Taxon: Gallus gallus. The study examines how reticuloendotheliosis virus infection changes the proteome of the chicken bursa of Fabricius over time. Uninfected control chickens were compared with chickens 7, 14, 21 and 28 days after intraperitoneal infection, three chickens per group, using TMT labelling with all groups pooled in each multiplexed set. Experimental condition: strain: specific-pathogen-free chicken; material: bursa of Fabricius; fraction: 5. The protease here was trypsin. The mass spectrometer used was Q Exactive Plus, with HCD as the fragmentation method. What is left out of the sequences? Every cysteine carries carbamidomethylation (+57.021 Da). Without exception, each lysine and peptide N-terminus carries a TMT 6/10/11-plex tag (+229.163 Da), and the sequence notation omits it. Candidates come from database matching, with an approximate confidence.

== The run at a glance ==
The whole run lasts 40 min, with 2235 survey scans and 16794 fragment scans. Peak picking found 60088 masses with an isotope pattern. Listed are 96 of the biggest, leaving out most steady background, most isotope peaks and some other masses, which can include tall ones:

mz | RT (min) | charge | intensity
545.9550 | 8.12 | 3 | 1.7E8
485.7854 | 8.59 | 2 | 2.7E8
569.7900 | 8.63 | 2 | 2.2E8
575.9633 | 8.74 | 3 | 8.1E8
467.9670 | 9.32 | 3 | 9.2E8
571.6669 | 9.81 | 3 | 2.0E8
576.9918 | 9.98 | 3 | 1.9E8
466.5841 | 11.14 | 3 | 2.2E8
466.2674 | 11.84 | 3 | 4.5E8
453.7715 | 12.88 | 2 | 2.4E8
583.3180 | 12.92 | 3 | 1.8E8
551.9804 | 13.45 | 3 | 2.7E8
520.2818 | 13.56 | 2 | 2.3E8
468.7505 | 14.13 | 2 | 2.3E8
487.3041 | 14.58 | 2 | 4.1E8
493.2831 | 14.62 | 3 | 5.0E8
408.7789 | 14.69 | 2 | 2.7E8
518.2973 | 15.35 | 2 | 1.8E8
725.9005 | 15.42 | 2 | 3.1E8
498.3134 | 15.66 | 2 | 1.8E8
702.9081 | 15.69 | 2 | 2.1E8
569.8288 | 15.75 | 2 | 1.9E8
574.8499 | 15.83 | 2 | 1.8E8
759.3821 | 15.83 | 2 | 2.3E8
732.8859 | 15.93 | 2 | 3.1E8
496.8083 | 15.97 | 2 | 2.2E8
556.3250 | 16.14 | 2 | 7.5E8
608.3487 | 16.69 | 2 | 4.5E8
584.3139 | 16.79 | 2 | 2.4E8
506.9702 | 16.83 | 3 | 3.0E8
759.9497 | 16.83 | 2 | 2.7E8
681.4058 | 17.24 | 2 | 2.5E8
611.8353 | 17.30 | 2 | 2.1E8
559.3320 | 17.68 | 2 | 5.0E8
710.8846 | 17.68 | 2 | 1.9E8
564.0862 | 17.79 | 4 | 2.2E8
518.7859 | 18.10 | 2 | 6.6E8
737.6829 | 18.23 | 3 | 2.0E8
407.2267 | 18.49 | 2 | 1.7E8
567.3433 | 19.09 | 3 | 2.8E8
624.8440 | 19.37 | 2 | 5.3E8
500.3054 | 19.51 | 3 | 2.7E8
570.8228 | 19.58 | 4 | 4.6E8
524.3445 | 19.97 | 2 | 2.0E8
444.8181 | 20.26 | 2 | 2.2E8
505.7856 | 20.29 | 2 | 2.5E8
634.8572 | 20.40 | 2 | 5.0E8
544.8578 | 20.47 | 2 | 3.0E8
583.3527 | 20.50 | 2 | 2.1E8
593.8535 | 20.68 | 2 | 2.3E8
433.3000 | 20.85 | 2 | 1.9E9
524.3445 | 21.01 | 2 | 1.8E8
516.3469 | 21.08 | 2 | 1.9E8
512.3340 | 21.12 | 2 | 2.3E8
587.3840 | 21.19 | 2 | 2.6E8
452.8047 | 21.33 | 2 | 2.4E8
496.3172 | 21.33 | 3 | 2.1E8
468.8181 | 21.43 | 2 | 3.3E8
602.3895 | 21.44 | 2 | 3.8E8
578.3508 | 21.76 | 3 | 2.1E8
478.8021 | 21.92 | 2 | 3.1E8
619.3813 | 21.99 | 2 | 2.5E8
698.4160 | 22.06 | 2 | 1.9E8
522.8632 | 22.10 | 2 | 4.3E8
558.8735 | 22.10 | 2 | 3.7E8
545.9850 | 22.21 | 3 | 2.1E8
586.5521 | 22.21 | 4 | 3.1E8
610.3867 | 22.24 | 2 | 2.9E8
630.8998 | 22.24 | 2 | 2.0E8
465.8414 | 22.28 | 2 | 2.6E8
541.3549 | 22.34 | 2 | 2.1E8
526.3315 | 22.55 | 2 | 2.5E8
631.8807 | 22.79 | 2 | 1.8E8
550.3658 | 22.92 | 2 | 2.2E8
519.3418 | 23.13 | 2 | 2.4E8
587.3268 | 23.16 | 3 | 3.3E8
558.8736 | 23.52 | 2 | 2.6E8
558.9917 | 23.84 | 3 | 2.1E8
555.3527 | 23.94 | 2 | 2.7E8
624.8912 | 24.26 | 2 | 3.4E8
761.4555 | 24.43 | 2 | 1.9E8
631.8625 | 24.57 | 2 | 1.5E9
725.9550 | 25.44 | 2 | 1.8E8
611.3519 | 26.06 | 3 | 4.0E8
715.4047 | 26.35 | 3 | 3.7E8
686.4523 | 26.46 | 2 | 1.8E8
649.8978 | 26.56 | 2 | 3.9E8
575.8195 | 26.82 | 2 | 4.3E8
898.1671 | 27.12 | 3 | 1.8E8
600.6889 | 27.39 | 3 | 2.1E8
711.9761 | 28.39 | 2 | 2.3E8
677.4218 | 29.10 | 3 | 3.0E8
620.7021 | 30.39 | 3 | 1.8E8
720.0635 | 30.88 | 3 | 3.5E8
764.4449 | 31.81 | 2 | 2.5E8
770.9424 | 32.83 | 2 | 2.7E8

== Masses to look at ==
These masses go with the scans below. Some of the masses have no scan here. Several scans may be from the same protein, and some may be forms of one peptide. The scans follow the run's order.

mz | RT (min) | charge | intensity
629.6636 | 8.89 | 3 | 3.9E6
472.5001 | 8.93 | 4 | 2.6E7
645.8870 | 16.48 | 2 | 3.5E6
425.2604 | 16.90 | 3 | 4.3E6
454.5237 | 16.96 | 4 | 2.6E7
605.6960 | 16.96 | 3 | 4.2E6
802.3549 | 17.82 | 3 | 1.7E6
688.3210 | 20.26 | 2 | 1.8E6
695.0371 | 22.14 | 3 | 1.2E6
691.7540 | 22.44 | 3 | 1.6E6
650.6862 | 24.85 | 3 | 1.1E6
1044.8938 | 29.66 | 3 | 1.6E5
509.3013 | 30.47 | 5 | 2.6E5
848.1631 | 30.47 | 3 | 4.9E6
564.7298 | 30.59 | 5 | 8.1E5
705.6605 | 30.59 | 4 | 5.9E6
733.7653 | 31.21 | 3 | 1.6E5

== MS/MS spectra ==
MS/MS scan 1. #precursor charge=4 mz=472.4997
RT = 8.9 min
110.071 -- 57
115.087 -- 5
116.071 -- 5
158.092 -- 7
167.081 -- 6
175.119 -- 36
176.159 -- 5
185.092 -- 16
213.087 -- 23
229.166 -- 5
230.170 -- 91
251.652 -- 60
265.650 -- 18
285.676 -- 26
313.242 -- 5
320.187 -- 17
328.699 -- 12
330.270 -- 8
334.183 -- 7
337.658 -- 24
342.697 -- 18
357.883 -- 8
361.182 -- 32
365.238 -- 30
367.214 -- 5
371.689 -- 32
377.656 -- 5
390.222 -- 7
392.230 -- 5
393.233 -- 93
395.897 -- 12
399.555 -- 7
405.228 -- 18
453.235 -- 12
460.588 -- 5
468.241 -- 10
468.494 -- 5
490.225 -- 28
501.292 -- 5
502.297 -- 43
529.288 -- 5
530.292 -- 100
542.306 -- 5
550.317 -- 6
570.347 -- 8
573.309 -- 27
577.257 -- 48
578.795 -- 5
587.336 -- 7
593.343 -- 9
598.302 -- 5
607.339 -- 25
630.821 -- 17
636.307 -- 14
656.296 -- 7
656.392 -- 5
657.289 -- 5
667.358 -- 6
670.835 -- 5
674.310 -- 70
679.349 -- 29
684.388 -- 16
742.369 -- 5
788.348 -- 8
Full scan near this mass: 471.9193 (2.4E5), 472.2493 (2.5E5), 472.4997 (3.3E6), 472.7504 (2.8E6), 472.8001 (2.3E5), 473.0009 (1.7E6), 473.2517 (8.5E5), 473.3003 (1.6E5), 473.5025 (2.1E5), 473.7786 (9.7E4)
Matched peaks:
m/z 175.119: y1
m/z 361.182: y3
m/z 490.225: y4
m/z 577.257: y5
m/z 674.310: y6
m/z 337.658: y6++
m/z 788.348: y7
m/z 573.309: y8++
m/z 630.821: y9++
m/z 679.349: y10++
m/z 453.235: y10+++
m/z 393.233: b1
m/z 530.292: b2
m/z 265.650: b2++
m/z 742.369: b4
m/z 371.689: b4++
m/z 550.317: b5++
m/z 367.214: b5+++
m/z 607.339: b6++
m/z 405.228: b6+++
m/z 158.092: y1-NH3
m/z 656.296: y6-H2O
m/z 657.289: y6-NH3
m/z 670.835: y10-NH3++
m/z 365.238: a1
m/z 502.297: a2
m/z 468.241: p-NH3++++
m/z 167.081: internal PS-H2O
m/z 185.092: internal PS
m/z 213.087: internal PD
m/z 570.347: internal PDK
m/z 587.336: internal DKN
m/z 656.392: internal KNPS
m/z 684.388: internal PDKN
m/z 110.071: imm H
m/z 230.170: intact tag
m/z 468.494: p-NH3++++ isotope
Assignment: YHPDKNPSEGER
Posterior probability: 0.99
Runners-up: none close

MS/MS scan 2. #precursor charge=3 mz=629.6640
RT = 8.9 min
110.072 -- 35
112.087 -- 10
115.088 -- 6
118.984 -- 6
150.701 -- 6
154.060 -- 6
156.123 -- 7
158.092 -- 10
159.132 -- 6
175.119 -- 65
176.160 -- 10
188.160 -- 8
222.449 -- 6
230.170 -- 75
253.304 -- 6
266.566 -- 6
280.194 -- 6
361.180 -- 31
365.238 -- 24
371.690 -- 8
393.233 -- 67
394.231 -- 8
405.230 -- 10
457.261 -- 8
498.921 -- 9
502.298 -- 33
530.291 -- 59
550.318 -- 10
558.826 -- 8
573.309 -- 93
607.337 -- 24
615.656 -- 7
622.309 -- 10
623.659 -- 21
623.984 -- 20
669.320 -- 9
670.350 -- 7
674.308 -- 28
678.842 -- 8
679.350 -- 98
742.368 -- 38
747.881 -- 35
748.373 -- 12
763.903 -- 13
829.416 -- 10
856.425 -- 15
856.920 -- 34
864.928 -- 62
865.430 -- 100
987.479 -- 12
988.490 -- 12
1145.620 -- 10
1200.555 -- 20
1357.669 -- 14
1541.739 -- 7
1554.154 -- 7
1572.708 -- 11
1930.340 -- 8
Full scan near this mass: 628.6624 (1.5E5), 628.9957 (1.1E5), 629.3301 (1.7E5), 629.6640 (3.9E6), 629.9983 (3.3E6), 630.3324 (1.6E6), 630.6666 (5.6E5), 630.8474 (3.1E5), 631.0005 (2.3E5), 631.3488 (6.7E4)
The same neutral mass as scan 1, in a different charge state and at about the same time. Recurring here: scan 1's b4++, b5++, b6++, y1, y3, y6, y8++ and y10++.
Matched peaks:
m/z 175.119: y1
m/z 361.180: y3
m/z 674.308: y6
m/z 1145.620: y8
m/z 573.309: y8++
m/z 1357.669: y10
m/z 679.350: y10++
m/z 747.881: y11++
m/z 498.921: y11+++
m/z 393.233: b1
m/z 530.291: b2
m/z 742.368: b4
m/z 371.690: b4++
m/z 550.318: b5++
m/z 607.337: b6++
m/z 763.903: b9++
m/z 158.092: y1-NH3
m/z 622.309: y9-NH3++
m/z 670.350: y10-H2O++
m/z 365.238: a1
m/z 502.298: a2
m/z 623.659: p-H2O+++
m/z 623.984: p-NH3+++
m/z 110.072: imm H
m/z 112.087: imm R-NH3
m/z 230.170: intact tag
Assignment: YHPDKNPSEGER
Posterior probability: 0.99
Runners-up: none close

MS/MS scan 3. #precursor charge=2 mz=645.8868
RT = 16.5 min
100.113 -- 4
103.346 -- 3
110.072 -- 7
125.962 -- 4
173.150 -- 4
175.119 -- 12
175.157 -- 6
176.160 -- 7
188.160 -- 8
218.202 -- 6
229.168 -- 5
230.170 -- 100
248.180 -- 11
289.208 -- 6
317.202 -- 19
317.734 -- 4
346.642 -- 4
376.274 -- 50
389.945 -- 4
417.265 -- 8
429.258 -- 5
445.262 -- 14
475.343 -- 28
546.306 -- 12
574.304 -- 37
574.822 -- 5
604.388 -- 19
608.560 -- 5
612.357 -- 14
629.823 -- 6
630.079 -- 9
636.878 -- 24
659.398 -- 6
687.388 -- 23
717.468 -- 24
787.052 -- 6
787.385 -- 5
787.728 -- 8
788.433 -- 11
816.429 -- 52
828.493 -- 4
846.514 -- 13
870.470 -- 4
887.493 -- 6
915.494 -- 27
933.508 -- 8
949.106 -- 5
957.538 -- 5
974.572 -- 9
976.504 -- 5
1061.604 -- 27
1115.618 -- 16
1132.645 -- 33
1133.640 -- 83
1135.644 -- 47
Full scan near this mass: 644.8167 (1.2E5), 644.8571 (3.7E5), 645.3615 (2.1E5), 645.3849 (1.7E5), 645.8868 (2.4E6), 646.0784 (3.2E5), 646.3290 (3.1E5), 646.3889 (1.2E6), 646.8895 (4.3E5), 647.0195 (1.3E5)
Matched peaks:
m/z 376.274: y1
m/z 475.343: y2
m/z 604.388: y3
m/z 717.468: y4
m/z 846.514: y5
m/z 974.572: y6
m/z 317.202: b1
m/z 445.262: b2
m/z 574.304: b3
m/z 687.388: b4
m/z 816.429: b5
m/z 915.494: b6
m/z 957.538: y6-NH3
m/z 289.208: a1
m/z 417.265: a2
m/z 546.306: a3
m/z 788.433: a5
m/z 636.878: p-H2O++
m/z 230.170: intact tag
Assignment: SQELEVK
Posterior probability: 0.99
Runners-up: none close

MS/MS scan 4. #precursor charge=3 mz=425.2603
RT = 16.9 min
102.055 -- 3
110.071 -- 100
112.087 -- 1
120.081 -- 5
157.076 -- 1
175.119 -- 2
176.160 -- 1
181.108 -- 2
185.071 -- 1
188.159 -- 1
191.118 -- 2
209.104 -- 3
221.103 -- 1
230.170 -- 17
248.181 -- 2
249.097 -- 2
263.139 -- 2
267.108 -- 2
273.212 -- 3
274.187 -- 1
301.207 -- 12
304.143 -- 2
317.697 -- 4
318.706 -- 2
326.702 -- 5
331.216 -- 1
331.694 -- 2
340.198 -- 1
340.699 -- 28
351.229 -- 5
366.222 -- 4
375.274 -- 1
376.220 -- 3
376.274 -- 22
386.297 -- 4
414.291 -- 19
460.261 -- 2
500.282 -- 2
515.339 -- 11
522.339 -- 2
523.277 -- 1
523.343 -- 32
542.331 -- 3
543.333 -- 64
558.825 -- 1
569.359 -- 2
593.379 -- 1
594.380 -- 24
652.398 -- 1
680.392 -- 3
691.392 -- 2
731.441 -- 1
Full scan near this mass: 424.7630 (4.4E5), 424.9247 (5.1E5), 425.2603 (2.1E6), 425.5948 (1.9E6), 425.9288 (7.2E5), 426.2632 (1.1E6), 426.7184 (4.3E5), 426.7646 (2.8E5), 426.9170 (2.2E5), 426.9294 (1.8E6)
Matched peaks:
m/z 376.274: y1
m/z 523.343: y2
m/z 594.380: y3
m/z 731.441: y4
m/z 366.222: y4++
m/z 301.207: b1
m/z 414.291: b2
m/z 543.333: b3
m/z 680.392: b4
m/z 340.699: b4++
m/z 376.220: b5++
m/z 331.694: b4-H2O++
m/z 273.212: a1
m/z 386.297: a2
m/z 515.339: a3
m/z 652.398: a4
m/z 181.108: internal HA-CO
m/z 209.104: internal HA
m/z 249.097: internal EH-H2O
m/z 267.108: internal EH
m/z 102.055: imm E
m/z 110.071: imm H
m/z 120.081: imm F
m/z 230.170: intact tag
Assignment: ALEHAFK
Posterior probability: 0.99
Runners-up: none close

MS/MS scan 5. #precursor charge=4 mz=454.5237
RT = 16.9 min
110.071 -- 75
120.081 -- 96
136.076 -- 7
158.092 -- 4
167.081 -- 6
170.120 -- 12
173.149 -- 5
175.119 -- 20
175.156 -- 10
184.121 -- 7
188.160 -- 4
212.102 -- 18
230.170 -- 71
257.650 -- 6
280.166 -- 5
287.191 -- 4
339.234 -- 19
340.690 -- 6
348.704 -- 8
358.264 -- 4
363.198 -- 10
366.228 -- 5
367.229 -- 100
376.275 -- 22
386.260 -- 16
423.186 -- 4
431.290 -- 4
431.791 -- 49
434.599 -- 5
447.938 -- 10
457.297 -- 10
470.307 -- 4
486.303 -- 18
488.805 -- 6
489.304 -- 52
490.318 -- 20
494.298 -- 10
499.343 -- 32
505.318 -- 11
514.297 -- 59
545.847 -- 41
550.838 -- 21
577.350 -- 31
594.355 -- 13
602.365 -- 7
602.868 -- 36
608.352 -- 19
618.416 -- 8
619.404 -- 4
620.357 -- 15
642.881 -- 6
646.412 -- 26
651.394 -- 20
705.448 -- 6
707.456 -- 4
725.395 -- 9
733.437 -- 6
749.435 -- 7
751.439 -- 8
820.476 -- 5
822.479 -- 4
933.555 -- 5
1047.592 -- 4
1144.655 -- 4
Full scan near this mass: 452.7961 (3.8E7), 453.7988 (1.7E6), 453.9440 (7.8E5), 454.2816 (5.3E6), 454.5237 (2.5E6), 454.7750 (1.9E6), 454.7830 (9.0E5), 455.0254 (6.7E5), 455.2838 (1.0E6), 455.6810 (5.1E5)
Matched peaks:
m/z 376.275: y1
m/z 505.318: y2
m/z 431.791: y3++
m/z 489.304: y4++
m/z 545.847: y5++
m/z 602.868: y6++
m/z 651.394: y7++
m/z 434.599: y7+++
m/z 367.229: b1
m/z 514.297: b2
m/z 257.650: b2++
m/z 725.395: b4
m/z 363.198: b4++
m/z 358.264: y1-H2O
m/z 594.355: y6-NH3++
m/z 642.881: y7-NH3++
m/z 339.234: a1
m/z 486.303: a2
m/z 212.102: internal PN
m/z 110.071: imm H
m/z 120.081: imm F
m/z 230.170: intact tag
Assignment: HFPNIDKEK
Posterior probability: 0.99
Runners-up: none close

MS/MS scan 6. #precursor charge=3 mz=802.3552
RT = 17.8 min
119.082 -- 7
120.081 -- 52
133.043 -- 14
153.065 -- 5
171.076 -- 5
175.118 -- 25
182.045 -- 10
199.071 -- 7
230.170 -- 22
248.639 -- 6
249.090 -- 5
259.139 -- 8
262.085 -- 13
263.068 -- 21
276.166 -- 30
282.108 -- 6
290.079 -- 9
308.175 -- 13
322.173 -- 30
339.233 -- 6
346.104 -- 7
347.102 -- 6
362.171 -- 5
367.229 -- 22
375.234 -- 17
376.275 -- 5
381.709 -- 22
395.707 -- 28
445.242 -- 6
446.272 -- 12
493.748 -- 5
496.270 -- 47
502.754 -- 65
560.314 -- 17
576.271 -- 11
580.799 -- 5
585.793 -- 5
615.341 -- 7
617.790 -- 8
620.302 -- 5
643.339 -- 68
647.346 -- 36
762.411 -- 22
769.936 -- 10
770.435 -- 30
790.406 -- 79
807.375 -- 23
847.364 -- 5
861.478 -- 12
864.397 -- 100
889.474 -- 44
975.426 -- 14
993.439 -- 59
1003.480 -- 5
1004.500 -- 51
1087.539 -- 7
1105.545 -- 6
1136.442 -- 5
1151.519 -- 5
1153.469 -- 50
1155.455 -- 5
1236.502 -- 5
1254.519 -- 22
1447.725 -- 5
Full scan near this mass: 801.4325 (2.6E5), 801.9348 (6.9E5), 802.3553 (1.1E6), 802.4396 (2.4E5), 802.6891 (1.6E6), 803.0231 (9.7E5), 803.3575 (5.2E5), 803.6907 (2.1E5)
Matched peaks:
m/z 175.118: y1
m/z 276.166: y2
m/z 375.234: y3
m/z 446.272: y4
m/z 560.314: y5
m/z 647.346: y6
m/z 807.375: y7
m/z 864.397: y8
m/z 993.439: y9
m/z 1153.469: y10
m/z 1254.519: y11
m/z 367.229: b1
m/z 496.270: b2
m/z 248.639: b2++
m/z 643.339: b3
m/z 322.173: b3++
m/z 790.406: b4
m/z 395.707: b4++
m/z 889.474: b5
m/z 445.242: b5++
m/z 1004.500: b6
m/z 502.754: b6++
m/z 576.271: b7++
m/z 259.139: y2-NH3
m/z 847.364: y8-NH3
m/z 975.426: y9-H2O
m/z 1136.442: y10-NH3
m/z 1236.502: y11-H2O
m/z 493.748: b6-H2O++
m/z 1087.539: b7-CH4SO
m/z 617.790: b8-H2O++
m/z 339.233: a1
m/z 615.341: a3
m/z 762.411: a4
m/z 861.478: a5
m/z 249.090: internal M[+15.9949]T
m/z 262.085: internal TC
m/z 263.068: internal DM[+15.9949]
m/z 290.079: internal CE
m/z 347.102: internal CEG
m/z 362.171: internal FVD
m/z 120.081: imm F
m/z 133.043: imm C(cam)
m/z 230.170: intact tag
Assignment: HEFFVDM[+15.9949]TCEGCSNAVTR
Posterior probability: 0.99
Runners-up: none close

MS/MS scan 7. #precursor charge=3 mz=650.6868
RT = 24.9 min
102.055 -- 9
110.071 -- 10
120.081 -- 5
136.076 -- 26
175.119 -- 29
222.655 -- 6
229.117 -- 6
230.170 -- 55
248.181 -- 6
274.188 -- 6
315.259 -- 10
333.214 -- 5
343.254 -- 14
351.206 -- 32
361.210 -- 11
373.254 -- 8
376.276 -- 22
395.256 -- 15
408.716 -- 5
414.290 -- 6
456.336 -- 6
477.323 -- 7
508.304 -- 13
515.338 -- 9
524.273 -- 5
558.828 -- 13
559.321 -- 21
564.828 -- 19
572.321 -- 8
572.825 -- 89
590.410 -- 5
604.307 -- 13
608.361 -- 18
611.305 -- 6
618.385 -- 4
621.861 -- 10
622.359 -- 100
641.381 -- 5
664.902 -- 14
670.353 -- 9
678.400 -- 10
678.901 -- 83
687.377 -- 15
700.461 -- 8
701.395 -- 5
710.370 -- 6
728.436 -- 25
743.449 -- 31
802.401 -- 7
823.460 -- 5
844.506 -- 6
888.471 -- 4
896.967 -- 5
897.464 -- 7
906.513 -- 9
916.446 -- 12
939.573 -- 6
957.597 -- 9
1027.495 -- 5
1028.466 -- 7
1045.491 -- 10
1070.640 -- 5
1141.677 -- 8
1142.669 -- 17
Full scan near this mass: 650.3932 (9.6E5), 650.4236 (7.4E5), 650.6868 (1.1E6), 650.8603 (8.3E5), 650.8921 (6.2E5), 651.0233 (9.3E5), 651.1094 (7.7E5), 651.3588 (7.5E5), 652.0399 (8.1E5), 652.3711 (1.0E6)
Matched peaks:
m/z 175.119: y1
m/z 222.655: y3++
m/z 351.206: y6++
m/z 408.716: y7++
m/z 604.307: y10++
m/z 343.254: b1
m/z 414.290: b2
m/z 515.338: b3
m/z 743.449: b5
m/z 906.513: b6
m/z 888.471: b14++
m/z 315.259: a1
m/z 102.055: imm E
m/z 136.076: imm Y
m/z 230.170: intact tag
Assignment: LATIDYVEDGAELRR
Posterior probability: 0.99
Runners-up: none close

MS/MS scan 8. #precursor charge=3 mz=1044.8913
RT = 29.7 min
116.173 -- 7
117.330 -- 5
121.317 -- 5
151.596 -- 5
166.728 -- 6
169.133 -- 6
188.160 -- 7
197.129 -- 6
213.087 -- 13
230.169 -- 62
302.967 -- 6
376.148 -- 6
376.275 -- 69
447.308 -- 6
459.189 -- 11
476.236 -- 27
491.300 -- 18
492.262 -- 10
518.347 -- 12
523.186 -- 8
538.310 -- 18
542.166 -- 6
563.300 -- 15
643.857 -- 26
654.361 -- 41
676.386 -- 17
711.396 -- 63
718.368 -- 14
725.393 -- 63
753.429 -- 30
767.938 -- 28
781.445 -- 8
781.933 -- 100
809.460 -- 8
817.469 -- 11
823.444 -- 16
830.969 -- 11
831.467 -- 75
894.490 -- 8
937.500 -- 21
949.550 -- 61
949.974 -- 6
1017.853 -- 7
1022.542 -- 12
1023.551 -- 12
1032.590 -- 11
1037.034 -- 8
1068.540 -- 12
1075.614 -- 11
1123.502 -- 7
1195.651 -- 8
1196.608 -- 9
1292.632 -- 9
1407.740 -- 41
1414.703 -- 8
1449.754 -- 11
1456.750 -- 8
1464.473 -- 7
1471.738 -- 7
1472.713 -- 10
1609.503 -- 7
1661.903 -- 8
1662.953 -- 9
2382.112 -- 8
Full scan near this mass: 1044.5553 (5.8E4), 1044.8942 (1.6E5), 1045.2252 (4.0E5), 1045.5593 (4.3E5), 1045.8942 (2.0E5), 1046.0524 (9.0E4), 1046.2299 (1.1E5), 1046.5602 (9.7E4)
Matched peaks:
m/z 376.275: y1
m/z 491.300: y2
m/z 654.361: y3
m/z 753.429: y4
m/z 949.550: y6
m/z 1471.738: y10
m/z 476.236: b2
m/z 718.368: b4
m/z 1075.614: b5
m/z 538.310: b5++
m/z 643.857: b7++
m/z 1449.754: b8
m/z 725.393: b8++
m/z 781.933: b9++
m/z 1661.903: b10
m/z 831.467: b10++
m/z 937.500: b12++
m/z 1032.590: y7-CH4SO
m/z 1195.651: y8-CH4SO
m/z 1023.551: p-CH4SO+++
m/z 169.133: internal VP-CO
m/z 197.129: internal VP
m/z 213.087: internal PD
m/z 376.148: internal PDY
m/z 523.186: internal PDYM[+15.9949]
m/z 230.169: intact tag
Assignment: MDLEKPNYIVPDYM[+15.9949]PVVYDK
Posterior probability: 0.99
Runners-up: none close

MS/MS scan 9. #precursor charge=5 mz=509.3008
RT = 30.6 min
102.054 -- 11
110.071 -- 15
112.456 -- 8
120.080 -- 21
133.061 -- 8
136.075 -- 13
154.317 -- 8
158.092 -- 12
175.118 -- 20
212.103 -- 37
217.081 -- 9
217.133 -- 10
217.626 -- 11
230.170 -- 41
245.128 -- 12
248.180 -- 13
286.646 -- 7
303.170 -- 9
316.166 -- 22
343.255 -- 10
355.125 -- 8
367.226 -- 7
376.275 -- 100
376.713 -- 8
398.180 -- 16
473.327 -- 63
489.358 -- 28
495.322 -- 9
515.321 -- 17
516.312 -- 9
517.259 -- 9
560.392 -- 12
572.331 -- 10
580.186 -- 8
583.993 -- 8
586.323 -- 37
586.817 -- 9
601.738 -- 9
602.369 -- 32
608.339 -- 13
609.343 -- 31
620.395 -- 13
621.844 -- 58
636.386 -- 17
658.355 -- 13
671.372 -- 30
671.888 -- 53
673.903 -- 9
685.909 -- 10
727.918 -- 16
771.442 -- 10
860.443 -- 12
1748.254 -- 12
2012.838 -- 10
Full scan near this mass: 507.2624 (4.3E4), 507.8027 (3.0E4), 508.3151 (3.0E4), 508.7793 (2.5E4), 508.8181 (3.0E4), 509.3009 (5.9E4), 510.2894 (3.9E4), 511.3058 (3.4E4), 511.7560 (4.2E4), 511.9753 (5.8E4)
Matched peaks:
m/z 376.275: y1
m/z 489.358: y2
m/z 560.392: y3
m/z 586.323: b5++
m/z 621.844: b6++
m/z 671.372: b7++
m/z 727.918: b8++
m/z 102.054: imm E
m/z 136.075: imm Y
m/z 230.170: intact tag
Assignment: YKEEYAVLISEAQAIK
Posterior probability: 0.90
Runners-up: none close

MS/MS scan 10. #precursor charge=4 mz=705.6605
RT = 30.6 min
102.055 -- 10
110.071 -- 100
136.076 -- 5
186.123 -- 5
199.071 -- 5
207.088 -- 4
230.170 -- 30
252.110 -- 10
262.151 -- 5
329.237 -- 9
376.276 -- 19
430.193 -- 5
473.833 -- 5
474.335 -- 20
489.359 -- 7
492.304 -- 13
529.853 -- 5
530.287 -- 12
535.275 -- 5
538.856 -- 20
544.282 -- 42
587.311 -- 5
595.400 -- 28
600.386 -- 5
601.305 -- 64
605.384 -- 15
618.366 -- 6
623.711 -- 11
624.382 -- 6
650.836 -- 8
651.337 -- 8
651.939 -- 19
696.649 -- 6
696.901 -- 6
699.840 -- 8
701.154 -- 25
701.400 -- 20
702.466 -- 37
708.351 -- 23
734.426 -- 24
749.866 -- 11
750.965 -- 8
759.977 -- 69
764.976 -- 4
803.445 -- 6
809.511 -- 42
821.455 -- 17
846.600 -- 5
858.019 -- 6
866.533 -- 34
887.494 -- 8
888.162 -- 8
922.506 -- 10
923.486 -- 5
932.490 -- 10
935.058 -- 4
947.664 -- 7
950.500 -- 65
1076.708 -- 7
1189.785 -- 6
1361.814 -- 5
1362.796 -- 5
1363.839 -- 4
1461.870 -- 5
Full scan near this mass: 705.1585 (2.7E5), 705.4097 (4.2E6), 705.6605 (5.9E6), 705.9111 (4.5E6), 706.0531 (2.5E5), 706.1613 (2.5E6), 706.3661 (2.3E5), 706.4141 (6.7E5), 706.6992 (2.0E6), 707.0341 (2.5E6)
Matched peaks:
m/z 376.276: y1
m/z 947.664: y4
m/z 474.335: y4++
m/z 1076.708: y5
m/z 538.856: y5++
m/z 1189.785: y6
m/z 595.400: y6++
m/z 651.939: y7++
m/z 702.466: y8++
m/z 759.977: y9++
m/z 809.511: y10++
m/z 866.533: y11++
m/z 935.058: y12++
m/z 623.711: y12+++
m/z 329.237: b1
m/z 492.304: b2
m/z 605.384: b3
m/z 734.426: b4
m/z 821.455: b5
m/z 950.500: b6
m/z 544.282: b7++
m/z 601.305: b8++
m/z 650.836: b9++
m/z 708.351: b10++
m/z 529.853: y5-H2O++
m/z 750.965: y9-H2O++
m/z 858.019: y11-NH3++
m/z 803.445: b5-H2O
m/z 932.490: b6-H2O
m/z 535.275: b7-H2O++
m/z 699.840: b10-NH3++
m/z 749.866: b11-H2O++
m/z 922.506: a6
m/z 701.154: p-NH3++++
m/z 252.110: internal HN
m/z 430.193: internal NVDT
m/z 102.055: imm E
m/z 110.071: imm H
m/z 136.076: imm Y
m/z 230.170: intact tag
m/z 651.337: b9++ isotope
m/z 701.400: p-NH3++++ isotope
Assignment: VYIESEHNVDTLLETLKK isolated at M+1
Posterior probability: 0.99
Runners-up: none close

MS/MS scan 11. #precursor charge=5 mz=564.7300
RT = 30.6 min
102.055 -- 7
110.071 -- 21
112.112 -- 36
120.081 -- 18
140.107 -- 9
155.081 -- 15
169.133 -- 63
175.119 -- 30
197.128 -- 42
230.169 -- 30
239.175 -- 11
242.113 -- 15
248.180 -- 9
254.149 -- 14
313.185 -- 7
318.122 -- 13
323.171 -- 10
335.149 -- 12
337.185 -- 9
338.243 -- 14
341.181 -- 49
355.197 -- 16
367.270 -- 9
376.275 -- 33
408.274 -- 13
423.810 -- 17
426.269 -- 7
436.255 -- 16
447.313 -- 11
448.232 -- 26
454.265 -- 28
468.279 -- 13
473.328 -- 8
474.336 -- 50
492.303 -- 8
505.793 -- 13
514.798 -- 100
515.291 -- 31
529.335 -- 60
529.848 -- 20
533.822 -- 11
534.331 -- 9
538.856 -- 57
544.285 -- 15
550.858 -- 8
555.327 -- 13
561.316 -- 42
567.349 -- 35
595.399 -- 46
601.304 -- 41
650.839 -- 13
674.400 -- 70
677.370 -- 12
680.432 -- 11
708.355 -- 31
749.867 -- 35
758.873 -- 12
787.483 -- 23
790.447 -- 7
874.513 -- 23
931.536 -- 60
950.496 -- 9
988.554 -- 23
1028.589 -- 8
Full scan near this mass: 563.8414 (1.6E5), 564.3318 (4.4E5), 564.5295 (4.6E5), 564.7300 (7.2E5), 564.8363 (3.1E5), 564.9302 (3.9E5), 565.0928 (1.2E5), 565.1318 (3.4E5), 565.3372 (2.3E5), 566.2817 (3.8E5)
Matched peaks:
m/z 376.275: y1
m/z 367.270: y2++
m/z 423.810: y3++
m/z 474.336: y4++
m/z 538.856: y5++
m/z 595.399: y6++
m/z 492.303: b2
m/z 950.496: b6
m/z 544.285: b7++
m/z 601.304: b8++
m/z 650.839: b9++
m/z 708.355: b10++
m/z 758.873: b11++
m/z 529.848: y5-H2O++
m/z 749.867: b11-H2O++
m/z 102.055: imm E
m/z 110.071: imm H
m/z 230.169: intact tag
Assignment: VYIESEHNVDTLLETLKK isolated at M+1
Posterior probability: 0.99
Runners-up: none close

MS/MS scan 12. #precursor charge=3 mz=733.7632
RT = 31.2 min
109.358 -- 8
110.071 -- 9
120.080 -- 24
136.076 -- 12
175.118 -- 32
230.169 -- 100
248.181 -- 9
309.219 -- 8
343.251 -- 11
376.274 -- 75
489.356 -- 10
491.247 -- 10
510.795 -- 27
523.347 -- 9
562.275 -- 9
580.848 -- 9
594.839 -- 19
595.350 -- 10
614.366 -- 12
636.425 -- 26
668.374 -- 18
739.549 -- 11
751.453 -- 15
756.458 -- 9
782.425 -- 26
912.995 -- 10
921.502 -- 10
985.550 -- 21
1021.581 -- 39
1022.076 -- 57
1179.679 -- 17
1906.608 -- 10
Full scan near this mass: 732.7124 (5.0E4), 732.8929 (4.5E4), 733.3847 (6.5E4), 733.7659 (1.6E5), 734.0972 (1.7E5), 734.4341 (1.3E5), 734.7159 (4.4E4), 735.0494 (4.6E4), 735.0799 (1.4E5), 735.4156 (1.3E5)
Matched peaks:
m/z 376.274: y1
m/z 489.356: y2
m/z 636.425: y3
m/z 751.453: y4
m/z 1179.679: y8
m/z 491.247: b2
m/z 562.275: b3
m/z 510.795: b5++
m/z 594.839: b7++
m/z 668.374: b8++
m/z 782.425: b10++
m/z 120.080: imm F
m/z 230.169: intact tag
Assignment: TCATKPAFLDFLK
Posterior probability: 0.99
Runners-up: none close

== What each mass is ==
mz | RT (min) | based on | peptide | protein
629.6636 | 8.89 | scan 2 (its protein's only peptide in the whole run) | YHPDKNPSEGER | DNAJA4 (rests on one peptide)
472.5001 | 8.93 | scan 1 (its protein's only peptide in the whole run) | YHPDKNPSEGER | DNAJA4 (rests on one peptide)
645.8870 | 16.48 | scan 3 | SQELEVK | DYNC1H1
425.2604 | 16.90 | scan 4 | ALEHAFK | DYNC1H1
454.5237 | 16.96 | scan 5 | HFPNIDKEK | DYNC1H1
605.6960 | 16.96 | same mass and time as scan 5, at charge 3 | HFPNIDKEK | DYNC1H1
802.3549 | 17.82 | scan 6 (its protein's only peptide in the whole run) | HEFFVDM[+15.9949]TCEGCSNAVTR | Copper transport protein ATOX1 (A0A8V0YNQ4) (rests on one peptide)
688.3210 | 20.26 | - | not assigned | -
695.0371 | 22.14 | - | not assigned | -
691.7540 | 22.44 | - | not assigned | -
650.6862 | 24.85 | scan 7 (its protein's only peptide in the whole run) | LATIDYVEDGAELRR | FRMD8 (rests on one peptide)
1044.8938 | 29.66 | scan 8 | MDLEKPNYIVPDYM[+15.9949]PVVYDK | DYNC1H1
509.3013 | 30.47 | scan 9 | YKEEYAVLISEAQAIK | DYNC1H1
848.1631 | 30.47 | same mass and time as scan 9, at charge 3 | YKEEYAVLISEAQAIK | DYNC1H1
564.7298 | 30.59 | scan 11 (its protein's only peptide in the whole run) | VYIESEHNVDTLLETLKK isolated at M+1 | Copper transport protein ATOX1 (A0A8V0YNQ4) (rests on one peptide)
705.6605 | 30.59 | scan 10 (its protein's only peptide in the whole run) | VYIESEHNVDTLLETLKK isolated at M+1 | Copper transport protein ATOX1 (A0A8V0YNQ4) (rests on one peptide)
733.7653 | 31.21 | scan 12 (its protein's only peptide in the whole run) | TCATKPAFLDFLK | ARHGEF10 (rests on one peptide)

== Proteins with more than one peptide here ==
- Scans 3, 4, 5, 8 and 9: 5 peptides of Dynein heavy chain, cytosolic (DYNC1H1, F1NKL4). These scans cover residues 2442-2448, 2863-2871, 3119-3138, 3232-3238 and 3453-3468 of its 4652 residues.
- Scans 6, 10 and 11: 2 peptides of Copper transport protein ATOX1 (A0A8V0YNQ4). These scans cover residues 16-33 and 52-69 of its 83 residues.